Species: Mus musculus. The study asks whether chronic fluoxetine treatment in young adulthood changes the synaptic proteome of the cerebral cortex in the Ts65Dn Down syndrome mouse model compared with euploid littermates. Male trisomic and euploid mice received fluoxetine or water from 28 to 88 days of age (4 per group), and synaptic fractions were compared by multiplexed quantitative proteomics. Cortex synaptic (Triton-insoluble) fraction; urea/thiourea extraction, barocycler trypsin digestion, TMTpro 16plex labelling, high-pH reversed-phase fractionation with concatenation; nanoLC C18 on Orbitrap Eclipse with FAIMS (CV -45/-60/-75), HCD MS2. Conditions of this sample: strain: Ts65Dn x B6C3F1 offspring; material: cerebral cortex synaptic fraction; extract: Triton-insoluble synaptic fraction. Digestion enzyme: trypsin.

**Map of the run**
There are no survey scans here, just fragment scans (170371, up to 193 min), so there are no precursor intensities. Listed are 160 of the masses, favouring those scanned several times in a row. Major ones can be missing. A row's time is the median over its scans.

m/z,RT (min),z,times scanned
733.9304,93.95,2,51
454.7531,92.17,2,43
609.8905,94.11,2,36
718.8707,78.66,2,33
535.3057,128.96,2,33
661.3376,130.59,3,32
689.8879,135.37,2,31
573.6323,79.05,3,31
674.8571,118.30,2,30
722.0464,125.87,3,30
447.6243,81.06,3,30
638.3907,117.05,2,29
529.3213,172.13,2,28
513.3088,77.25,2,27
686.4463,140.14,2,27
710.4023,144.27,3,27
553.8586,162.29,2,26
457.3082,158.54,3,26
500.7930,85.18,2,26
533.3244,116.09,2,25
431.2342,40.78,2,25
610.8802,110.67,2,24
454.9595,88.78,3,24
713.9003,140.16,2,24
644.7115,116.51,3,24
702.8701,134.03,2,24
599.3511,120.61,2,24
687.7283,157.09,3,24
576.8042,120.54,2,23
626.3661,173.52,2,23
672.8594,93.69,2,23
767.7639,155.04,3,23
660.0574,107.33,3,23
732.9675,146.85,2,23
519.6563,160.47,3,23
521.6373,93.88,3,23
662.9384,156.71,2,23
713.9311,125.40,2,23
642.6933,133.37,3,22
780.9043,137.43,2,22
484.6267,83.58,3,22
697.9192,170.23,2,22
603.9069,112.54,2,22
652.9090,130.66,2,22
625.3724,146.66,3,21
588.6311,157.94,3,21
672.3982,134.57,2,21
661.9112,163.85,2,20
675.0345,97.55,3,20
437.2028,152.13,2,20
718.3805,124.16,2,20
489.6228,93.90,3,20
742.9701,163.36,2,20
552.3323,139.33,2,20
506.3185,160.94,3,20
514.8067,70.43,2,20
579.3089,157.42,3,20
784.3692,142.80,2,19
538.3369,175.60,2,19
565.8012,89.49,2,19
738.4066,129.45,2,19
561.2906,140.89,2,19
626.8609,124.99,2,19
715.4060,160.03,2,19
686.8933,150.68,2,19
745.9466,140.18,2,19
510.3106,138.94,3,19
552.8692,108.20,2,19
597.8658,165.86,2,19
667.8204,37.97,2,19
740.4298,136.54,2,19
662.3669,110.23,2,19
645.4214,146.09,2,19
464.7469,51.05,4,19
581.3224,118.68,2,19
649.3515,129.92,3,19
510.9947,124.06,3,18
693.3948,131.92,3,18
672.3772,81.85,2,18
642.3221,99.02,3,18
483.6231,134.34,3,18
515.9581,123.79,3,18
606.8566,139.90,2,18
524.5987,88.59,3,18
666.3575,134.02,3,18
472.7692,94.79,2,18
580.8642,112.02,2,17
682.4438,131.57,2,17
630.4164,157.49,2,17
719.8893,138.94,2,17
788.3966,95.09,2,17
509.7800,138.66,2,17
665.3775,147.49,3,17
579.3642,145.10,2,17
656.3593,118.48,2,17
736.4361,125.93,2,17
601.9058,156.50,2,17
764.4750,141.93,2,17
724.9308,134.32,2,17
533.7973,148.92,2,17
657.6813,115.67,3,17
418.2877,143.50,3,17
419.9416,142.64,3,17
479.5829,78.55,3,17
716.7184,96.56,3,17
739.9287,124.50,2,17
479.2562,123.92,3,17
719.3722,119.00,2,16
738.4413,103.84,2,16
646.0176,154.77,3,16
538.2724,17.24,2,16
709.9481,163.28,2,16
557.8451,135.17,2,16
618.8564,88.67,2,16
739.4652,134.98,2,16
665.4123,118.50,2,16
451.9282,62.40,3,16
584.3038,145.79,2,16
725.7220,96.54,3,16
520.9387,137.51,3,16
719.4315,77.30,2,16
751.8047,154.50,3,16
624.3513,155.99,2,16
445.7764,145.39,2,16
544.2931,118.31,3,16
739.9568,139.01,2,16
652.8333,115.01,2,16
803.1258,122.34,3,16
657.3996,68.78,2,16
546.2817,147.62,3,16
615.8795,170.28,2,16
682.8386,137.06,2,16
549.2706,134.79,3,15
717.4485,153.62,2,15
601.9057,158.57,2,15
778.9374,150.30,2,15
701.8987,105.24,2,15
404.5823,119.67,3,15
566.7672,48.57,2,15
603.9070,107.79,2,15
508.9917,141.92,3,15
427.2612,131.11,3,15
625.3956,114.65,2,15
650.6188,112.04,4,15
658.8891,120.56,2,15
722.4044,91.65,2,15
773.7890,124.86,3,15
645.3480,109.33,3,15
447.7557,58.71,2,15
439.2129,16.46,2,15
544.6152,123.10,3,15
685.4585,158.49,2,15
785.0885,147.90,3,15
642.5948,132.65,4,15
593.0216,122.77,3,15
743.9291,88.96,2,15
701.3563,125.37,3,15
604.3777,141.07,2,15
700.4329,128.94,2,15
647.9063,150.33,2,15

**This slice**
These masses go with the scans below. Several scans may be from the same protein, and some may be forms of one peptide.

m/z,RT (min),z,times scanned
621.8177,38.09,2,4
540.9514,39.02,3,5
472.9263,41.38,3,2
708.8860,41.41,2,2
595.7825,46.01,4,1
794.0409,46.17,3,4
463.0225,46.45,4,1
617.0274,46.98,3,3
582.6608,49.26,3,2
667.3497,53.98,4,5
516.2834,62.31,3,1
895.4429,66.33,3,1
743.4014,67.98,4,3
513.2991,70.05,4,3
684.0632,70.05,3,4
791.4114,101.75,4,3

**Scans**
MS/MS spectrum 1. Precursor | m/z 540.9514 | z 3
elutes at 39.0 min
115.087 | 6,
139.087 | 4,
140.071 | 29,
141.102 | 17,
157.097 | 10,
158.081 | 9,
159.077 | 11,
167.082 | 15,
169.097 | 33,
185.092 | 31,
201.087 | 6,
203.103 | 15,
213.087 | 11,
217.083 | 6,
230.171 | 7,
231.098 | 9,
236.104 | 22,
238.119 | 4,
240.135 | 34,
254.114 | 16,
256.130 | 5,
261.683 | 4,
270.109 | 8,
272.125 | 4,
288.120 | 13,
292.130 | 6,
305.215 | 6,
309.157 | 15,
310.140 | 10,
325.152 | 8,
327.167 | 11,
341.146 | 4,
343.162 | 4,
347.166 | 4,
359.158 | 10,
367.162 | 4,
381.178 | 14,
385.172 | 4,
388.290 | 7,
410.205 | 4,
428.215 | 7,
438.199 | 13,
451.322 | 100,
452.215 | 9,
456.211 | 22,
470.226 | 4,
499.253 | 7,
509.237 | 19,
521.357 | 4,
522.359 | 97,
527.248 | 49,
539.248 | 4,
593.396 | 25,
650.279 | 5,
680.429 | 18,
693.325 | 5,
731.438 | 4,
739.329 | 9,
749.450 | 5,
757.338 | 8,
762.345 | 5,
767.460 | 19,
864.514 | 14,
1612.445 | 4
Explained peaks: y1 +K[TMTpro] = 451.322, y2 +A = 522.359, y2²⁺ = 261.683, y3 +A = 593.396, y4 +S = 680.429, y5 +S = 767.460, y6 +P = 864.514, b2 +ET = 231.098, b5 +PAA = 470.226, b8 +SEA = 757.338, y5-H2O = 749.450, b2-H2O = 213.087, b3-H2O = 310.140, b4-H2O = 381.178, b5-H2O = 452.215, b6-H2O = 539.248, b8-H2O = 739.329, a2 = 203.103, int PA-CO = 141.102, int PS-CO = 157.097, int AS = 159.077, int PS-H2O = 167.082, int PA = 169.097, int PS = 185.092, int EA = 201.087, int SE = 217.083, int APS-H2O = 238.119, int PAA = 240.135, int PSS-H2O = 254.114, int APS = 256.130, int ASE-H2O = 270.109, int PSS = 272.125, int ASE = 288.120, int PAAS = 327.167, int APSS = 343.162, int AASE = 359.158, int SEAP = 385.172, int PAASE = 456.211, int PAASEA = 527.248, intact tag = 305.215
Top candidate: ETPAASEAPSSAAK[TMTpro] [99%]
Protein: Brain acid soluble protein 1 (Basp1, Q91XV3)

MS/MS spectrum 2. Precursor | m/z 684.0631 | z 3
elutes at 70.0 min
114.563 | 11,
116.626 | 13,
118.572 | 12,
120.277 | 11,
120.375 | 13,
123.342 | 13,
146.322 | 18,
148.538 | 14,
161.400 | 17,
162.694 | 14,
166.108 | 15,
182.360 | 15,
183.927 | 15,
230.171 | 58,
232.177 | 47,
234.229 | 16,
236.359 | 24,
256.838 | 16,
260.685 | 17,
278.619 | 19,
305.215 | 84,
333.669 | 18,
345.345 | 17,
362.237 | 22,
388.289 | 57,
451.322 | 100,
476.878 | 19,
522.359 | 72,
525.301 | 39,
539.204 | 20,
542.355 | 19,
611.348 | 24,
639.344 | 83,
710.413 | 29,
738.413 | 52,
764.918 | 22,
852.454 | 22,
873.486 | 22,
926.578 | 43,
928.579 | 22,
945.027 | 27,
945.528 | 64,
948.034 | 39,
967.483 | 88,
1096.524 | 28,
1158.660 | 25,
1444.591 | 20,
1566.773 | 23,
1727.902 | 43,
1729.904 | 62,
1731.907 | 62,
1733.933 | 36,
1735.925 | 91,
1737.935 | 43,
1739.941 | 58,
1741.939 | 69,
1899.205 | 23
Explained peaks: y1 +K[TMTpro] = 451.322, y2 +A = 522.359, y4²⁺ +EK[TMTpro] = 542.355, b1 +[TMTpro]-G = 362.237, b2 +Y = 525.301, b3 +N = 639.344, b4 +V = 738.413, b5 +N = 852.454, b6 +D = 967.483, b7 +E = 1096.524, b8²⁺ +K[TMTpro] = 764.918, a3 = 611.348, a4 = 710.413, intact tag = 305.215
Top candidate: [TMTpro]-GYNVNDEK[TMTpro]AK[TMTpro] [99%]
Protein: Brain acid soluble protein 1 (Basp1, Q91XV3)

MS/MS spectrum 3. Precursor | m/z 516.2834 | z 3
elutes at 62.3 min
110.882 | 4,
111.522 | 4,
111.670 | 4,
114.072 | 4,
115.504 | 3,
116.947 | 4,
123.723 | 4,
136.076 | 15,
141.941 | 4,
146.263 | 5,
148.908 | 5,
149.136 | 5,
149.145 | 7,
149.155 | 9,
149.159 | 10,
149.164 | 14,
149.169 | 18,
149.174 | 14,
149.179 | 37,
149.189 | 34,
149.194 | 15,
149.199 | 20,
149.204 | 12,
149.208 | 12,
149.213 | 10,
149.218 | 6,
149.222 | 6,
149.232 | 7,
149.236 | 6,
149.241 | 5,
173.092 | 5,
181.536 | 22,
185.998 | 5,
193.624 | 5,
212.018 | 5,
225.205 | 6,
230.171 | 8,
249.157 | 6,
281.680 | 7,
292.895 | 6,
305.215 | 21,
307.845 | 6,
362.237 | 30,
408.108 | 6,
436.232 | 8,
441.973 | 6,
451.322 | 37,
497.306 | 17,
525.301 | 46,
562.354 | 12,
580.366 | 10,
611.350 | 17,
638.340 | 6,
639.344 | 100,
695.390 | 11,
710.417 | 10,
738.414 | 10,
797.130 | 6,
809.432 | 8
Relative to scan 2, the neutral mass is about 503.34 Da lighter. The peaks in common include that scan's b1, b2, b3, b4 and y1.
Explained peaks: y1 +K[TMTpro] = 451.322, y2 +E = 580.366, y3 +D = 695.390, y4 +N = 809.432, b1 +[TMTpro]-G = 362.237, b2 +Y = 525.301, b3 +N = 639.344, b4 +V = 738.414, y2-H2O = 562.354, y2-H2O²⁺ = 281.680, a2 = 497.306, a3 = 611.350, a4 = 710.417, imm(Y) = 136.076, intact tag = 305.215
Top candidate: [TMTpro]-GYNVNDEK[TMTpro] [99%]
Protein: Brain acid soluble protein 1 (Basp1, Q91XV3)

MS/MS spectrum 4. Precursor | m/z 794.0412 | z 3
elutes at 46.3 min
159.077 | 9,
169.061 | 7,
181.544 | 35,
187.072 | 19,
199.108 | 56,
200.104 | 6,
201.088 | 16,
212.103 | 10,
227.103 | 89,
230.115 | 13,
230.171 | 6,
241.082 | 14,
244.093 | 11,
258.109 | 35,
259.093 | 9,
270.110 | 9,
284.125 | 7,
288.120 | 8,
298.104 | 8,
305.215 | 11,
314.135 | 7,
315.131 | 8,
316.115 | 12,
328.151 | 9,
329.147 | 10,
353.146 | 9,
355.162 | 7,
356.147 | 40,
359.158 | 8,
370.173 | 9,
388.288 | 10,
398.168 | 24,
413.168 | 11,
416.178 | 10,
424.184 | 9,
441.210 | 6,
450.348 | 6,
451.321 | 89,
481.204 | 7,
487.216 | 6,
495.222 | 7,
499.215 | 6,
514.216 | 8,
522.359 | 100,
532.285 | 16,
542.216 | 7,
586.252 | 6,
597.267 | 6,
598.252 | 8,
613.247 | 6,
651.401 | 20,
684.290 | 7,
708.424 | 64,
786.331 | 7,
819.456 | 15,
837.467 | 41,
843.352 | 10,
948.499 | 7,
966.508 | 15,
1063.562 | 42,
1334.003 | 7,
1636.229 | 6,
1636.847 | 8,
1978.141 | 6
Explained peaks: y1 +K[TMTpro] = 451.321, y2 +A = 522.359, y3 +E = 651.401, y4 +G = 708.424, y5 +E = 837.467, y6 +E = 966.508, y7 +P = 1063.562, y7²⁺ = 532.285, b3 +AGE = 258.109, b4 +A = 329.147, b5 +S = 416.178, b6 +A = 487.216, y5-H2O = 819.456, y6-H2O = 948.499, b5-H2O = 398.168, b7-H2O = 598.252, b9-H2O = 786.331, b10-H2O = 843.352, a3 = 230.115, int AS = 159.077, int GE-H2O = 169.061, int GE = 187.072, int PE-CO = 199.108, int GAA = 200.104, int EA = 201.088, int PE = 227.103, int EE-H2O = 241.082, int ADG = 244.093, int EE = 259.093, int EAS-H2O = 270.110, int EAS = 288.120, int EEG-H2O = 298.104, int GAAD = 315.131, int EEG = 316.115, int PEE = 356.147, int EASA = 359.158, int PEEG = 413.168, int PEEGEA = 613.247, intact tag = 305.215
Top candidate: AGEASAESTGAADGAAPEEGEAK[TMTpro] [99%]
Protein: Brain acid soluble protein 1 (Basp1, Q91XV3)

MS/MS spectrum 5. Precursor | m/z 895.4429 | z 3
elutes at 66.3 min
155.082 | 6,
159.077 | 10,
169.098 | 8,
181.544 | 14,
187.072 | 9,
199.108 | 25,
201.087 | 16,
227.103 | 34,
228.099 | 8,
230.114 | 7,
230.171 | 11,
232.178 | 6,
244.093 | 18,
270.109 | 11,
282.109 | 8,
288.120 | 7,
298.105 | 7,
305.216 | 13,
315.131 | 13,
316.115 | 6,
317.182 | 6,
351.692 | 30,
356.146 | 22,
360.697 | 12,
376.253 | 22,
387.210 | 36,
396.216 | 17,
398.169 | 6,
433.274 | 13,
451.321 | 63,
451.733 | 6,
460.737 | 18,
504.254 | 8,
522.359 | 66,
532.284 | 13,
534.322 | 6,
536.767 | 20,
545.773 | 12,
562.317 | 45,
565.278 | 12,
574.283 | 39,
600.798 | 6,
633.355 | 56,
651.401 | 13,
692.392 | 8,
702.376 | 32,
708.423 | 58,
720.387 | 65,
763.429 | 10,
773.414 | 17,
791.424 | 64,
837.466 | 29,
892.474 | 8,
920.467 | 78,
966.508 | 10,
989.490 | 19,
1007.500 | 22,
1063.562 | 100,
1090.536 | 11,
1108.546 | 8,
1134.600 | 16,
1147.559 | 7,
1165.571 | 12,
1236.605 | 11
Against scan 4, the neutral mass is about 304.21 Da heavier. The peaks in common include that scan's y1, y2, y3, y4, y5, y6, y7 and y7²⁺. Moved by the same mass: that scan's b3 to 562.317, b4 to 633.355, b5 to 720.387, b6 to 791.424.
Explained peaks: y1 +K[TMTpro] = 451.321, y2 +A = 522.359, y3 +E = 651.401, y4 +G = 708.423, y5 +E = 837.466, y6 +E = 966.508, y7 +P = 1063.562, y7²⁺ = 532.284, y8 +A = 1134.600, b1 +[TMTpro]-A = 376.253, b2 +G = 433.274, b3 +E = 562.317, b4 +A = 633.355, b5 +S = 720.387, b6 +A = 791.424, b7 +E = 920.467, b8 +S = 1007.500, b9 +T = 1108.546, b10 +G = 1165.571, b11 +A = 1236.605, b5-H2O = 702.376, b6-H2O = 773.414, b8-H2O = 989.490, b9-H2O = 1090.536, b10-H2O = 1147.559, a3 = 534.322, a5 = 692.392, a6 = 763.429, a7 = 892.474, int AS = 159.077, int AP = 169.098, int GE = 187.072, int PE-CO = 199.108, int EA = 201.087, int PE = 227.103, int ASA = 230.114, int ADG = 244.093, int EAS-H2O = 270.109, int EAS = 288.120, int EEG-H2O = 298.105, int GAAD = 315.131, int EEG = 316.115, int PEE = 356.146, intact tag = 305.216
Top candidate: [TMTpro]-AGEASAESTGAADGAAPEEGEAK[TMTpro] [99%]
Protein: Brain acid soluble protein 1 (Basp1, Q91XV3)

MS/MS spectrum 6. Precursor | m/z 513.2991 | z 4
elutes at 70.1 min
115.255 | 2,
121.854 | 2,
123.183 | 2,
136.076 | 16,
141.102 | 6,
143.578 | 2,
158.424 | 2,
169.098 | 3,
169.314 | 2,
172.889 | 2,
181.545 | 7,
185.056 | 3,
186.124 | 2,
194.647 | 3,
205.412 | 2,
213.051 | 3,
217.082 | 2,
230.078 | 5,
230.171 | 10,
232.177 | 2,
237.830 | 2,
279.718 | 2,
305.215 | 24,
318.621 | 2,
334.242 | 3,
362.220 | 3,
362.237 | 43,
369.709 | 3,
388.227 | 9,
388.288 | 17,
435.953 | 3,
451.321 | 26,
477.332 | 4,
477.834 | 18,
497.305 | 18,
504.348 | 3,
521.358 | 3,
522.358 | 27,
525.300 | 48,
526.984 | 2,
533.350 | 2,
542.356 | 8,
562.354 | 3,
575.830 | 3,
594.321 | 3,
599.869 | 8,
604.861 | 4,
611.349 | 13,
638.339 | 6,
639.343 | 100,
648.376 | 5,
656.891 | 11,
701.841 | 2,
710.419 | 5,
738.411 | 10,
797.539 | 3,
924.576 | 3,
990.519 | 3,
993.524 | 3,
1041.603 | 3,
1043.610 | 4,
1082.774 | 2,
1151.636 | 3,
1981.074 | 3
Same neutral mass as scan 2, in a different charge state and at about the same time. The peaks in common include that scan's b1, b2, b3, b4, y1, y2 and y4²⁺.
Explained peaks: y1 +K[TMTpro] = 451.321, y2 +A = 522.358, y3²⁺ +K[TMTpro] = 477.834, y4²⁺ +E = 542.356, y5²⁺ +D = 599.869, y6²⁺ +N = 656.891, b1 +[TMTpro]-G = 362.237, b2 +Y = 525.300, b3 +N = 639.343, b4 +V = 738.411, y2-H2O = 504.348, y4-H2O²⁺ = 533.350, y6-NH3²⁺ = 648.376, a1 = 334.242, a2 = 497.305, a3 = 611.349, a4 = 710.419, int ND = 230.078, int EK[TMTpro] = 562.354, imm(Y) = 136.076, intact tag = 305.215
Top candidate: [TMTpro]-GYNVNDEK[TMTpro]AK[TMTpro] [99%]
Protein: Brain acid soluble protein 1 (Basp1, Q91XV3)

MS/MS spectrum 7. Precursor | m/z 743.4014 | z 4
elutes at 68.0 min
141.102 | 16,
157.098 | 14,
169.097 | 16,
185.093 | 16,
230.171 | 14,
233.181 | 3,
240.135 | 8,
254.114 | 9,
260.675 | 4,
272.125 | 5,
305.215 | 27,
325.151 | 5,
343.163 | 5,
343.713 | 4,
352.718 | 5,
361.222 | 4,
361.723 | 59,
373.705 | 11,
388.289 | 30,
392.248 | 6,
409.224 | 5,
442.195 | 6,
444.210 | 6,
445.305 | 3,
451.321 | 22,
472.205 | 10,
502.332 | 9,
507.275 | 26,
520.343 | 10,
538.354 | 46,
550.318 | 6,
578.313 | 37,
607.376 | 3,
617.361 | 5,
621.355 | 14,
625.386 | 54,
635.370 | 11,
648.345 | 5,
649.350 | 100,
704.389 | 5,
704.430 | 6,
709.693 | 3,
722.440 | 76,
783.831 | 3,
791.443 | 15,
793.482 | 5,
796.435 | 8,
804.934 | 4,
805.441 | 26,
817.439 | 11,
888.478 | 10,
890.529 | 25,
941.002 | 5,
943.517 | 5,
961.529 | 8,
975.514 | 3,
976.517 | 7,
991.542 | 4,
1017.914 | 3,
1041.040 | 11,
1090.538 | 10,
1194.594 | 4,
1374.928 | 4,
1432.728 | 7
Explained peaks: y1 +K[TMTpro] = 451.321, y2 +S = 538.354, y3 +S = 625.386, y4 +P = 722.440, y4²⁺ = 361.723, y5 +A = 793.482, y6 +P = 890.529, b1 +[TMTpro]-S = 392.248, b2 +D = 507.275, b3 +A = 578.313, b4 +A = 649.350, b6 +PA = 817.439, b7 +A = 888.478, b8 +S = 975.514, b9 +D = 1090.538, b11²⁺ +SK[TMTpro] = 805.441, b14²⁺ +PSS = 941.002, b15²⁺ +A = 976.517, b16²⁺ +E = 1041.040, y2-H2O = 520.343, y2-H2O²⁺ = 260.675, y3-H2O = 607.376, y4-H2O = 704.430, y4-H2O²⁺ = 352.718, b11-H2O²⁺ = 796.435, a3 = 550.318, a4 = 621.355, int AP-CO = 141.102, int PS-CO = 157.098, int AP = 169.097, int PS = 185.093, int AAP = 240.135, int PSS-H2O = 254.114, int PSS = 272.125, int PSSA = 343.163, int PAASD = 442.195, int PSSAE = 472.205, int DSK[TMTpro]-H2O = 617.361, int DSK[TMTpro] = 635.370, intact tag = 305.215
Top candidate: [TMTpro]-SDAAPAASDSK[TMTpro]PSSAEPAPSSK[TMTpro] [99%]
Protein: Brain acid soluble protein 1 (Basp1, Q91XV3)

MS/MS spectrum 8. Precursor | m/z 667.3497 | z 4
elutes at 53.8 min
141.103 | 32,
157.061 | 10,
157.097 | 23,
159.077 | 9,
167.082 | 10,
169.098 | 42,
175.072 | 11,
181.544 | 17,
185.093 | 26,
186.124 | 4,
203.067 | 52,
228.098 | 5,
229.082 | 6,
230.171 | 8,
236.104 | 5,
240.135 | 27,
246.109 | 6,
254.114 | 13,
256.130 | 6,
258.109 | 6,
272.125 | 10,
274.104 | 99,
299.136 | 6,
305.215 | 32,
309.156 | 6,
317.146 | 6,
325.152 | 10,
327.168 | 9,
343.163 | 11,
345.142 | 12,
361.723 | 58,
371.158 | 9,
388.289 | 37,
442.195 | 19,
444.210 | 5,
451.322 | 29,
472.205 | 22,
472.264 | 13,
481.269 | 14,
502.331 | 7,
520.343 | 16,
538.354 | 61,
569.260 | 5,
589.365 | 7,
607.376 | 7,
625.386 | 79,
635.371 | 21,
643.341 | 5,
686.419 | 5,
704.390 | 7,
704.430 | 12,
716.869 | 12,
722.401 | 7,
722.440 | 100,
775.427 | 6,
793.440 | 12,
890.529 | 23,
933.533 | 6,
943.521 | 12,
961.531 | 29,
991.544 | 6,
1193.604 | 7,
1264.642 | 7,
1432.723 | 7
Relative to scan 7, the neutral mass is about 304.21 Da lighter. Shared peaks include that scan's y1, y2, y3, y4, y4²⁺ and y6. Shifted by that mass: that scan's b2 to 203.067, b3 to 274.104, b4 to 345.142.
Explained peaks: y1 +K[TMTpro] = 451.322, y2 +S = 538.354, y3 +S = 625.386, y4 +P = 722.440, y4²⁺ = 361.723, y6 +PA = 890.529, b2 +SD = 203.067, b3 +A = 274.104, b4 +A = 345.142, b5 +P = 442.195, y2-H2O = 520.343, y3-H2O = 607.376, y4-H2O = 704.430, a2 = 175.072, a3 = 246.109, a4 = 317.146, int AP-CO = 141.103, int PS-CO = 157.097, int AS = 159.077, int PS-H2O = 167.082, int AP = 169.098, int PS = 185.093, int AAP = 240.135, int PSS-H2O = 254.114, int APS = 256.130, int DAA = 258.109, int PSS = 272.125, int PAAS = 327.168, int PSSA = 343.163, int PSSAE = 472.205, int PSSAEP = 569.260, int DSK[TMTpro] = 635.371, int SDSK[TMTpro] = 722.401, intact tag = 305.215
Top candidate: SDAAPAASDSK[TMTpro]PSSAEPAPSSK[TMTpro] [90%]
Protein: Brain acid soluble protein 1 (Basp1, Q91XV3)

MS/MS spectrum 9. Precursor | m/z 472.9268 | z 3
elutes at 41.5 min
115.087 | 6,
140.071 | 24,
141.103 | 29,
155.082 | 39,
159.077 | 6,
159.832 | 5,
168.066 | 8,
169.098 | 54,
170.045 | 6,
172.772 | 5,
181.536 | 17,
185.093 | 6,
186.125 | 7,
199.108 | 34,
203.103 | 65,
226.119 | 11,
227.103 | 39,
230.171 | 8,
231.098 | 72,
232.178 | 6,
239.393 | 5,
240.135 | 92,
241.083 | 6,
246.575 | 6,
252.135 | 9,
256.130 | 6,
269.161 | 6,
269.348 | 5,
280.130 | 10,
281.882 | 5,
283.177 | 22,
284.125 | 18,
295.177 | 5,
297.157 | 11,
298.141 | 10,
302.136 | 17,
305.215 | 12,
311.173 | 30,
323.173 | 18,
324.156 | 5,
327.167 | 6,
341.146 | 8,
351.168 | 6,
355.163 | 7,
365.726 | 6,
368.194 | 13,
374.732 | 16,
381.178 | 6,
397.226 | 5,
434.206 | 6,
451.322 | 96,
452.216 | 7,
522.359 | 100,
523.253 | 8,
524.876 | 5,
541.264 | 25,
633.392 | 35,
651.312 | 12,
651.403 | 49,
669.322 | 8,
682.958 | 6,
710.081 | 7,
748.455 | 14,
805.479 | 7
Explained peaks: y1 +K[TMTpro] = 451.322, y2 +A = 522.359, y3 +E = 651.403, y4 +P = 748.455, y4²⁺ = 374.732, y5 +G = 805.479, b2 +TE = 231.098, b3 +A = 302.136, b6 +PAA = 541.264, b8 +AG = 669.322, y3-H2O = 633.392, y4-H2O²⁺ = 365.726, b3-H2O = 284.125, b4-H2O = 381.178, b5-H2O = 452.216, b6-H2O = 523.253, b8-H2O = 651.312, a2 = 203.103, int AP-CO = 141.103, int GP = 155.082, int AP = 169.098, int PE-CO = 199.108, int AGP = 226.119, int PE = 227.103, int APA = 240.135, int EAP-H2O = 280.130, int AAGP = 297.157, int EAP = 298.141, int APAA = 311.173, int AGPE = 355.163, int PAAAG = 368.194, intact tag = 305.215
Top candidate: TEAPAAAGPEAK[TMTpro] [99%]
Protein: Brain acid soluble protein 1 (Basp1, Q91XV3)

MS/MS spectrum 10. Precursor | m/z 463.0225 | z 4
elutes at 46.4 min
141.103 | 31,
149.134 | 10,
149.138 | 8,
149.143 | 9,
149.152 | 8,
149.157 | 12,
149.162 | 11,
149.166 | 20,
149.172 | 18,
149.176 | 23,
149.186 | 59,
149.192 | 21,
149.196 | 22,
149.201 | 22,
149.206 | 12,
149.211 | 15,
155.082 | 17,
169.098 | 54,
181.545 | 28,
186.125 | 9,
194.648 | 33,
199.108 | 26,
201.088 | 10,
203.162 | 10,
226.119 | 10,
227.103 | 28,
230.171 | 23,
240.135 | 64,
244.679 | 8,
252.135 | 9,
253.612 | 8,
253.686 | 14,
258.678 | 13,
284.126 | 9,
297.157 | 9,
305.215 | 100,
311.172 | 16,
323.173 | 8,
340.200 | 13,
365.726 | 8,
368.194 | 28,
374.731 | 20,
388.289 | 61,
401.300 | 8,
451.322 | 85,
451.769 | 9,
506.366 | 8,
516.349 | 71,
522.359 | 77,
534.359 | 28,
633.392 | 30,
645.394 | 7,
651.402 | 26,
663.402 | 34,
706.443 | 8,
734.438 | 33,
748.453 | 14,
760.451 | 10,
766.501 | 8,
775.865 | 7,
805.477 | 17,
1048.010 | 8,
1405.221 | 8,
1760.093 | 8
Against scan 9, the neutral mass is about 432.30 Da heavier. The peaks in common include that scan's y1, y2, y3, y4, y4²⁺ and y5. Moved by the same mass: that scan's b2 to 663.402 (b3 here), b3 to 734.438 (b4 here).
Explained peaks: y1 +K[TMTpro] = 451.322, y2 +A = 522.359, y3 +E = 651.402, y4 +P = 748.453, y4²⁺ = 374.731, y5 +G = 805.477, b2 +K[TMTpro]T = 534.359, b3 +E = 663.402, b4 +A = 734.438, b6²⁺ +PA = 451.769, y3-H2O = 633.392, y4-H2O²⁺ = 365.726, b2-H2O = 516.349, b2-H2O²⁺ = 258.678, b3-H2O = 645.394, a2 = 506.366, a4 = 706.443, int AGP = 226.119, int APA = 240.135, int GPE = 284.126, int AAGP = 297.157, int APAA = 311.172, int PAAAG = 368.194, intact tag = 305.215
Top candidate: K[TMTpro]TEAPAAAGPEAK[TMTpro] [95%]
Protein: Brain acid soluble protein 1 (Basp1, Q91XV3)

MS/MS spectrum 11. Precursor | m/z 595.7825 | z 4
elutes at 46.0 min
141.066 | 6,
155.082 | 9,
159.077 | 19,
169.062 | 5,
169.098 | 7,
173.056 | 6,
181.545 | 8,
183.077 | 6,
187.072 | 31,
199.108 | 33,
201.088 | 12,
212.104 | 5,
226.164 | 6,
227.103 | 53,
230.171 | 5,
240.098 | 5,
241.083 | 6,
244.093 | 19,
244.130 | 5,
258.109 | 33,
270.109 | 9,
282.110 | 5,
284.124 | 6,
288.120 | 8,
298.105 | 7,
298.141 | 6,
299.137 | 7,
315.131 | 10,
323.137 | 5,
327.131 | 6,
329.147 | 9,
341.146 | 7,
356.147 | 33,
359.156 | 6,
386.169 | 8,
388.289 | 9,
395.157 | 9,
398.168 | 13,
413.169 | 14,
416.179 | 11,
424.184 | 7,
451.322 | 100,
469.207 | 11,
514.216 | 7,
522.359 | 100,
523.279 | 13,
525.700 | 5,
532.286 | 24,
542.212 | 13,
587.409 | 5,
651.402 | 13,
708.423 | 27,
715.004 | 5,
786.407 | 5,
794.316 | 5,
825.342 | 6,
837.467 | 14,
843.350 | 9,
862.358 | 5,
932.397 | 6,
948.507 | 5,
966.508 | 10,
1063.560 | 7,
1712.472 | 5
Same neutral mass as scan 4, in a different charge state and at about the same time. Shared peaks include that scan's y1, y2, y3, y4, y5, y6, y7 and y7²⁺.
Explained peaks: y1 +K[TMTpro] = 451.322, y1²⁺ = 226.164, y2 +A = 522.359, y3 +E = 651.402, y4 +G = 708.423, y5 +E = 837.467, y6 +E = 966.508, y7 +P = 1063.560, y7²⁺ = 532.286, b3 +AGE = 258.109, b4 +A = 329.147, b5 +S = 416.179, b11 = 932.397, y6-H2O = 948.507, y7-H2O²⁺ = 523.279, b3-H2O = 240.098, b5-H2O = 398.168, b6-H2O = 469.207, b10-H2O = 843.350, int AS-H2O = 141.066, int AS = 159.077, int GE-H2O = 169.062, int AP = 169.098, int DG = 173.056, int EA-H2O = 183.077, int GE = 187.072, int PE-CO = 199.108, int EA = 201.088, int PE = 227.103, int ADG = 244.093, int EAS-H2O = 270.109, int EAS = 288.120, int APE = 298.141, int GAAD = 315.131, int PEE = 356.147, int EASA = 359.156, int PEEG = 413.169, int PEEGE = 542.212
Top candidate: AGEASAESTGAADGAAPEEGEAK[TMTpro] [99%]
Protein: Brain acid soluble protein 1 (Basp1, Q91XV3)

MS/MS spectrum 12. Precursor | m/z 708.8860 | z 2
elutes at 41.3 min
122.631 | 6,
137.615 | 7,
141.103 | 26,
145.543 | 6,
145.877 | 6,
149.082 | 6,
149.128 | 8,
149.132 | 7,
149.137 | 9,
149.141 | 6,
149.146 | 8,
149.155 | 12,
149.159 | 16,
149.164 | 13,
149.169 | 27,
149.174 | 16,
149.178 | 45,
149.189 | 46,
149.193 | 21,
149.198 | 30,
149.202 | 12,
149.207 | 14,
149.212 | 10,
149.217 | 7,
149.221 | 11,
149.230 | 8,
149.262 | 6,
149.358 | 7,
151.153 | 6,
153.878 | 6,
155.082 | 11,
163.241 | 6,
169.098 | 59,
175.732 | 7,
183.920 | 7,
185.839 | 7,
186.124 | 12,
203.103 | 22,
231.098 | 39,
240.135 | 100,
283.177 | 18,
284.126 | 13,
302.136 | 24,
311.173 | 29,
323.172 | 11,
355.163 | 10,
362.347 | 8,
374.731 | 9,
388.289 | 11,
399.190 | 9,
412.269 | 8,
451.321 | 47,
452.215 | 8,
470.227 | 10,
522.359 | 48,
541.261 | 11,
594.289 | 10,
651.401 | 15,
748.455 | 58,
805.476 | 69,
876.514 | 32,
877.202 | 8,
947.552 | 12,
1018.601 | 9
Same neutral mass as scan 9, in a different charge state and at about the same time. Recurring here: scan 9's b2, b3, b6, y1, y2, y3, y4 and y5.
Explained peaks: y1 +K[TMTpro] = 451.321, y2 +A = 522.359, y3 +E = 651.401, y4 +P = 748.455, y5 +G = 805.476, y6 +A = 876.514, y7 +A = 947.552, b2 +TE = 231.098, b3 +A = 302.136, b4 +P = 399.190, b5 +A = 470.227, b6 +A = 541.261, b3-H2O = 284.126, b5-H2O = 452.215, b7-H2O = 594.289, a2 = 203.103, int APA = 240.135, int APAA = 311.173, int AGPE = 355.163
Top candidate: TEAPAAAGPEAK[TMTpro] [99%]
Protein: Brain acid soluble protein 1 (Basp1, Q91XV3)

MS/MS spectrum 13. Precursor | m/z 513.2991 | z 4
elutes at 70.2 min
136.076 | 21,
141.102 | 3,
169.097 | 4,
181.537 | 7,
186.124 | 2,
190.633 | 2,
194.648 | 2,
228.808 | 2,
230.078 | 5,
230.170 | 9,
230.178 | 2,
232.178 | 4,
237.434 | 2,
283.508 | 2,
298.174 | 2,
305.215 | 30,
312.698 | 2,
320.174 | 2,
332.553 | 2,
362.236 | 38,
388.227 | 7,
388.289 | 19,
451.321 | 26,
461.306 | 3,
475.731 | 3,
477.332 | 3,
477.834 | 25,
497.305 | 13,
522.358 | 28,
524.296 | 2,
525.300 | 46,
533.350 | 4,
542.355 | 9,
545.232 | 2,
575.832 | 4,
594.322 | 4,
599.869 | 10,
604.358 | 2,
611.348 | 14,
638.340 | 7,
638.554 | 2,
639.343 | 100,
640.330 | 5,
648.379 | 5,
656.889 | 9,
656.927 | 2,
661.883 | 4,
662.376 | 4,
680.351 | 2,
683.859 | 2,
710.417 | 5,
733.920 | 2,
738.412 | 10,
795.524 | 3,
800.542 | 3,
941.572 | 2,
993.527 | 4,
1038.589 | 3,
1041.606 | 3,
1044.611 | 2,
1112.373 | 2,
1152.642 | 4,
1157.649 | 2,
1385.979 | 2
The same precursor as scan 6 and at about the same time. Shared peaks include scan 6's b3, b4, y1, y2, y3²⁺, y4²⁺, y5²⁺ and y6²⁺.
Explained peaks: y1 +K[TMTpro] = 451.321, y2 +A = 522.358, y3²⁺ +K[TMTpro] = 477.834, y4²⁺ +E = 542.355, y5²⁺ +D = 599.869, y6²⁺ +N = 656.889, b1 +[TMTpro]-G = 362.236, b2 +Y = 525.300, b3 +N = 639.343, b4 +V = 738.412, y4-H2O²⁺ = 533.350, y6-NH3²⁺ = 648.379, a2 = 497.305, a3 = 611.348, a4 = 710.417, int ND = 230.078, imm(Y) = 136.076, intact tag = 305.215
Top candidate: [TMTpro]-GYNVNDEK[TMTpro]AK[TMTpro] [99%]
Protein: Brain acid soluble protein 1 (Basp1, Q91XV3)

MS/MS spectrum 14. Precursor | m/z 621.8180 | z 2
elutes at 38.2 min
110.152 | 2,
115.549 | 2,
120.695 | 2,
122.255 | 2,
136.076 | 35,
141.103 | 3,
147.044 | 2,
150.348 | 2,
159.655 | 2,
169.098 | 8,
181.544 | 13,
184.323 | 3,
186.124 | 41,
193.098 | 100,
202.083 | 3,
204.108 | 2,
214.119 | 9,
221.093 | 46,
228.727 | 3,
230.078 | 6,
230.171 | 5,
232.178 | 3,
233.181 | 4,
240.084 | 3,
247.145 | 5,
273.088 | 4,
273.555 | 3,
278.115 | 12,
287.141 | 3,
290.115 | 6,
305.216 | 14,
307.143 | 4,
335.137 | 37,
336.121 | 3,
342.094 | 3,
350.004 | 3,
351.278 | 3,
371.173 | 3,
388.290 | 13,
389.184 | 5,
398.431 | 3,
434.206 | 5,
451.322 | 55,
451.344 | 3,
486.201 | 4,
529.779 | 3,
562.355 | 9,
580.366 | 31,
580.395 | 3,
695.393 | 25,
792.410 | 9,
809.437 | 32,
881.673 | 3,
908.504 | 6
Relative to scan 3, the neutral mass is about 304.21 Da lighter. Recurring here: scan 3's y1, y2, y3 and y4. Moved by the same mass: scan 3's b2 to 221.093, b3 to 335.137, b4 to 434.206.
Explained peaks: y1 +K[TMTpro] = 451.322, y2 +E = 580.366, y3 +D = 695.393, y4 +N = 809.437, y5 +V = 908.504, b2 +GY = 221.093, b3 +N = 335.137, b4 +V = 434.206, y2-H2O = 562.355, y4-NH3 = 792.410, a2 = 193.098, a3 = 307.143, int NV-CO = 186.124, int ND-CO = 202.083, int NV = 214.119, int ND = 230.078, int YN = 278.115, imm(Y) = 136.076, intact tag = 305.216
Top candidate: GYNVNDEK[TMTpro] [99%]
Protein: Brain acid soluble protein 1 (Basp1, Q91XV3)

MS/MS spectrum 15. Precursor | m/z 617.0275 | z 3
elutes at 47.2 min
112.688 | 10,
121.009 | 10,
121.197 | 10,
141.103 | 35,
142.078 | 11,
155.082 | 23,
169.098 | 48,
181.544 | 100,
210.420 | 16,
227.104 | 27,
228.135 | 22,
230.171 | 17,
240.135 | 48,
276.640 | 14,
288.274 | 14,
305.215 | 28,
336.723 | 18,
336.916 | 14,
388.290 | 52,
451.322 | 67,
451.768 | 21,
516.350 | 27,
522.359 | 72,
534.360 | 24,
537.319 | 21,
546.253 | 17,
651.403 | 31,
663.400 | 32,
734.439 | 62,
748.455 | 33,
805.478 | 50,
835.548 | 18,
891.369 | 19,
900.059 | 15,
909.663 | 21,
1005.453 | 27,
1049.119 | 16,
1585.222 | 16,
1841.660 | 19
Same neutral mass as scan 10, in a different charge state. Shared peaks include that scan's b3, b4, b6²⁺, y1, y2, y3, y4 and y5.
Explained peaks: y1 +K[TMTpro] = 451.322, y2 +A = 522.359, y3 +E = 651.403, y4 +P = 748.455, y5 +G = 805.478, b2 +K[TMTpro]T = 534.360, b3 +E = 663.400, b4 +A = 734.439, b6²⁺ +PA = 451.768, b2-H2O = 516.350, int APA = 240.135, intact tag = 305.215
Top candidate: K[TMTpro]TEAPAAAGPEAK[TMTpro] [90%]; [TMTpro]-KTEAPAAAGPEAK[TMTpro] [10%]
Protein: Brain acid soluble protein 1 (Basp1, Q91XV3)

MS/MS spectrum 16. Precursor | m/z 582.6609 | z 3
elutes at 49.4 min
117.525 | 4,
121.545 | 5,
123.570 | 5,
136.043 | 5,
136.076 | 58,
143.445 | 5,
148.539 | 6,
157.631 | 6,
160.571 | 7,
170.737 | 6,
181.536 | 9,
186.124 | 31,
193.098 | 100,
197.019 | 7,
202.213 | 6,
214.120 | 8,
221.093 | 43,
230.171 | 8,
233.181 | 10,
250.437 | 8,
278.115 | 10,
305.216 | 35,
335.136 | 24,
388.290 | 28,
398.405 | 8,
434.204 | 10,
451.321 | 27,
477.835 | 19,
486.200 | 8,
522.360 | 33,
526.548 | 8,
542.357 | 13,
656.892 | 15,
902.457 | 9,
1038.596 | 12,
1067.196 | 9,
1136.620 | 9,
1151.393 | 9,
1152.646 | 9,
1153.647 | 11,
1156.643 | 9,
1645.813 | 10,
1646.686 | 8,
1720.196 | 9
Against scan 6, this peptide measures about 304.21 Da lighter. Recurring here: scan 6's y1, y2, y3²⁺, y4²⁺ and y6²⁺. Moved by the same mass: that scan's b2 to 221.093, b3 to 335.136, b4 to 434.204.
Explained peaks: y1 +K[TMTpro] = 451.321, y2 +A = 522.360, y3²⁺ +K[TMTpro] = 477.835, y4²⁺ +E = 542.357, y6²⁺ +ND = 656.892, b2 +GY = 221.093, b3 +N = 335.136, b4 +V = 434.204, a2 = 193.098, int NV-CO = 186.124, int NV = 214.120, int YN = 278.115, imm(Y) = 136.076, intact tag = 305.216
Top candidate: GYNVNDEK[TMTpro]AK[TMTpro] [99%]
Protein: Brain acid soluble protein 1 (Basp1, Q91XV3)

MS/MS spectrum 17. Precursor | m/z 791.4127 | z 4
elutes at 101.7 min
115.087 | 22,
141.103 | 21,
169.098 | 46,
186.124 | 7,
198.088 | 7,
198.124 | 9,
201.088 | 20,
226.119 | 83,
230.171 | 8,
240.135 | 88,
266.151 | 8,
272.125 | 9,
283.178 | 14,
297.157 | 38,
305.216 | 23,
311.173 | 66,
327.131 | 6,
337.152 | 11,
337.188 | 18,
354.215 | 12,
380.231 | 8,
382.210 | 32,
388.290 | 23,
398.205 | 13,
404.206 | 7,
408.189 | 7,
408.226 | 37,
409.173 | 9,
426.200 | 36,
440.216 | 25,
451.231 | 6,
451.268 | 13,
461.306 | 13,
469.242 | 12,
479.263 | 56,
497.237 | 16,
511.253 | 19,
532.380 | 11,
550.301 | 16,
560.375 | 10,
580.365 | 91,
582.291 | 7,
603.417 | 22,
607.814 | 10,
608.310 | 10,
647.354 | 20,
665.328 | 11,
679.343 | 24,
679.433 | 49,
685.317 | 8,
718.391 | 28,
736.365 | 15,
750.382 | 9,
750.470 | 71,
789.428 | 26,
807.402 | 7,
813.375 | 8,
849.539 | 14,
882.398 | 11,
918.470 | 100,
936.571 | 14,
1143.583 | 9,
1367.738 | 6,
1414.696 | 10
Explained peaks: y2 +K[TMTpro]E = 580.365, y3 +V = 679.433, y4 +A = 750.470, y5 +V = 849.539, y6 +S = 936.571, y10 = 1367.738, b2 +AP = 169.098, b3 +A = 240.135, b4 +P = 337.188, b5 +A = 408.226, b6 +A = 479.263, b8 +PA = 647.354, b9 +A = 718.391, b10 +A = 789.428, b11 +E = 918.470, b13 +PQ = 1143.583, b16 +AEA = 1414.696, a2 = 141.103, a5 = 380.231, a6 = 451.268, int PQ-CO = 198.124, int AE = 201.088, int PQ = 226.119, int PAP = 266.151, int AAE = 272.125, int PQA = 297.157, int APAA = 311.173, int PAAAA = 382.210, int AEPQ = 426.200, int PAAAE = 440.216, int PAAAAS = 469.242, int PQAEA = 497.237, int VK[TMTpro] = 532.380, int AVK[TMTpro] = 603.417, intact tag = 305.216
Top candidate: APAPAAPAAAEPQAEAPAAAASSEQSVAVK[TMTpro]E [99%]
Protein: Brain acid soluble protein 1 (Basp1, Q91XV3)

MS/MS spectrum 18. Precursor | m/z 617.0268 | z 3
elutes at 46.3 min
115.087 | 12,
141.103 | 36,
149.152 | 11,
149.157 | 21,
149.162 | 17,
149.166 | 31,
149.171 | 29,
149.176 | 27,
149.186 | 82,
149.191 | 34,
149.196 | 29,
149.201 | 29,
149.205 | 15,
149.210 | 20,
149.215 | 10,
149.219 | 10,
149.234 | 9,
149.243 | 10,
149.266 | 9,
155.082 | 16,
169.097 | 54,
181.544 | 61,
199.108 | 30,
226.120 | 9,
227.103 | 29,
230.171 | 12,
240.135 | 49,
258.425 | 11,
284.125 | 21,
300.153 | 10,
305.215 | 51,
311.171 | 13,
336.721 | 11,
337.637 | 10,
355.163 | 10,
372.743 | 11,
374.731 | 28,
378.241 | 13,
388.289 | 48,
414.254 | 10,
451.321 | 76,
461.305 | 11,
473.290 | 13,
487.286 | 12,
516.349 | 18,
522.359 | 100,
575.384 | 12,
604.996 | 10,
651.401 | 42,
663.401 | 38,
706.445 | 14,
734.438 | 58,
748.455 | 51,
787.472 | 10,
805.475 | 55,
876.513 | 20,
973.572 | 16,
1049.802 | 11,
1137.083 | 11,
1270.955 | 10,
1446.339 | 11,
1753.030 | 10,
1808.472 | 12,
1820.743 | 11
The same precursor as scan 15. Shared peaks include scan 15's b3, b4, y1, y2, y3, y4 and y5.
Explained peaks: y1 +K[TMTpro] = 451.321, y2 +A = 522.359, y3 +E = 651.401, y4 +P = 748.455, y4²⁺ = 374.731, y5 +G = 805.475, y6 +A = 876.513, b3 +K[TMTpro]TE = 663.401, b4 +A = 734.438, b7 +PAA = 973.572, b7²⁺ = 487.286, y5-H2O = 787.472, b2-H2O = 516.349, a4 = 706.445, int AGP = 226.120, int APA = 240.135, int GPE = 284.125, int APAA = 311.171, int AGPE = 355.163, intact tag = 305.215
Top candidate: K[TMTpro]TEAPAAAGPEAK[TMTpro] [95%]
Protein: Brain acid soluble protein 1 (Basp1, Q91XV3)

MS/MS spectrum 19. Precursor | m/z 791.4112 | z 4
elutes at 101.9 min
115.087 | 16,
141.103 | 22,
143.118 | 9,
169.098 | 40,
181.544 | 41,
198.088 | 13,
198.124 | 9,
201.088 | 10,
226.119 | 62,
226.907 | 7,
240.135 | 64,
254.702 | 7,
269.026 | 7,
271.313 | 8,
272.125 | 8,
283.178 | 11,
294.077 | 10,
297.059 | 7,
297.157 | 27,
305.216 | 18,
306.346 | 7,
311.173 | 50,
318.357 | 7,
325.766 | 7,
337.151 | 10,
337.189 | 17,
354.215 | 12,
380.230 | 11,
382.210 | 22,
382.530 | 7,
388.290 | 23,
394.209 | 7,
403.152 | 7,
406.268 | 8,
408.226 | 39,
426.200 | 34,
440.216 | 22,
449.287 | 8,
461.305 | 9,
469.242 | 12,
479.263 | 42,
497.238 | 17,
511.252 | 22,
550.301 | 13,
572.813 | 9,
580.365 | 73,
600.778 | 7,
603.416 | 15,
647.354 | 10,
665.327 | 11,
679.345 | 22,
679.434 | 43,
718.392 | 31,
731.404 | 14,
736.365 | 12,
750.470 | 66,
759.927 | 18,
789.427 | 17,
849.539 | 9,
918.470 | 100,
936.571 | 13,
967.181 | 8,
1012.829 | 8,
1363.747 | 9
The same precursor as scan 17 and at about the same time. Shared peaks include that scan's b9, b10, b11, y2, y3, y4, y5 and y6.
Explained peaks: y2 +K[TMTpro]E = 580.365, y3 +V = 679.434, y4 +A = 750.470, y5 +V = 849.539, y6 +S = 936.571, b2 +AP = 169.098, b3 +A = 240.135, b4 +P = 337.189, b5 +A = 408.226, b6 +A = 479.263, b8 +PA = 647.354, b9 +A = 718.392, b10 +A = 789.427, b11 +E = 918.470, a2 = 141.103, a5 = 380.230, int PQ-CO = 198.124, int AE = 201.088, int PQ = 226.119, int AAE = 272.125, int PQA = 297.157, int APAA = 311.173, int PAAAA = 382.210, int AEPQ = 426.200, int PAAAE = 440.216, int PAAAAS = 469.242, int PQAEA = 497.238, int AVK[TMTpro] = 603.416, intact tag = 305.216
Top candidate: APAPAAPAAAEPQAEAPAAAASSEQSVAVK[TMTpro]E [90%]
Protein: Brain acid soluble protein 1 (Basp1, Q91XV3)

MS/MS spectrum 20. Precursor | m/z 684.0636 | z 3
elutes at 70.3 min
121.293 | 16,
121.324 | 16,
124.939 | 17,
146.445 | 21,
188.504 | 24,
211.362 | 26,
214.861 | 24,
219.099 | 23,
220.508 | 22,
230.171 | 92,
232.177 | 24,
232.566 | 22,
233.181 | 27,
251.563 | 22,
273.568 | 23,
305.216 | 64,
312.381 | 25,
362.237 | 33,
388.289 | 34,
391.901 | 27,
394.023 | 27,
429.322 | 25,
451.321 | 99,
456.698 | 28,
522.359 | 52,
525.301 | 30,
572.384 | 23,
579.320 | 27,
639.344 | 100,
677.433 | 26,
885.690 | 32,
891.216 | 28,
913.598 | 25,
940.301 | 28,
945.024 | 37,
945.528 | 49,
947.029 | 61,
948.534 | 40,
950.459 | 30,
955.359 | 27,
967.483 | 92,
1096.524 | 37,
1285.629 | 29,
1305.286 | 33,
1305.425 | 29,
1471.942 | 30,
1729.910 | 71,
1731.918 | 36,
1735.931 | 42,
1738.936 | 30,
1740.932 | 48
The same precursor as scan 2 and at about the same time. Recurring here: scan 2's b1, b2, b3, b6, b7, y1 and y2.
Explained peaks: y1 +K[TMTpro] = 451.321, y2 +A = 522.359, b1 +[TMTpro]-G = 362.237, b2 +Y = 525.301, b3 +N = 639.344, b6 +VND = 967.483, b7 +E = 1096.524, b6-NH3 = 950.459, intact tag = 305.216
Top candidate: [TMTpro]-GYNVNDEK[TMTpro]AK[TMTpro] [99%]
Protein: Brain acid soluble protein 1 (Basp1, Q91XV3)

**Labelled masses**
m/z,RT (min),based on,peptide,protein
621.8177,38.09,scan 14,GYNVNDEK[TMTpro],Basp1
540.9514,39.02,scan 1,ETPAASEAPSSAAK[TMTpro],Basp1
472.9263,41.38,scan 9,TEAPAAAGPEAK[TMTpro],Basp1
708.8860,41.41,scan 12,TEAPAAAGPEAK[TMTpro],Basp1
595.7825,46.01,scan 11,AGEASAESTGAADGAAPEEGEAK[TMTpro],Basp1
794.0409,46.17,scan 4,AGEASAESTGAADGAAPEEGEAK[TMTpro],Basp1
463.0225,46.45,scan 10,K[TMTpro]TEAPAAAGPEAK[TMTpro],Basp1
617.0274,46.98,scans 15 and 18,K[TMTpro]TEAPAAAGPEAK[TMTpro],Basp1
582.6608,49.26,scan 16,GYNVNDEK[TMTpro]AK[TMTpro],Basp1
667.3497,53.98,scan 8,SDAAPAASDSK[TMTpro]PSSAEPAPSSK[TMTpro],Basp1
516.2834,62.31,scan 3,[TMTpro]-GYNVNDEK[TMTpro],Basp1
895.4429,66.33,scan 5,[TMTpro]-AGEASAESTGAADGAAPEEGEAK[TMTpro],Basp1
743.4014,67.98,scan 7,[TMTpro]-SDAAPAASDSK[TMTpro]PSSAEPAPSSK[TMTpro],Basp1
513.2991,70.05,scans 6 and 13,[TMTpro]-GYNVNDEK[TMTpro]AK[TMTpro],Basp1
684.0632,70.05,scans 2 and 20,[TMTpro]-GYNVNDEK[TMTpro]AK[TMTpro],Basp1
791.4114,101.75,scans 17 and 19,APAPAAPAAAEPQAEAPAAAASSEQSVAVK[TMTpro]E,Basp1

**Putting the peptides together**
- Scans 1, 2, 3, 4, 5, 6, 7, 8, 9, 10, 11, 12, 13, 14, 15, 16, 17, 18, 19 and 20: 8 peptides of Brain acid soluble protein 1 (Basp1, Q91XV3). These scans cover residues 11-20 and 124-226 of its 226 residues.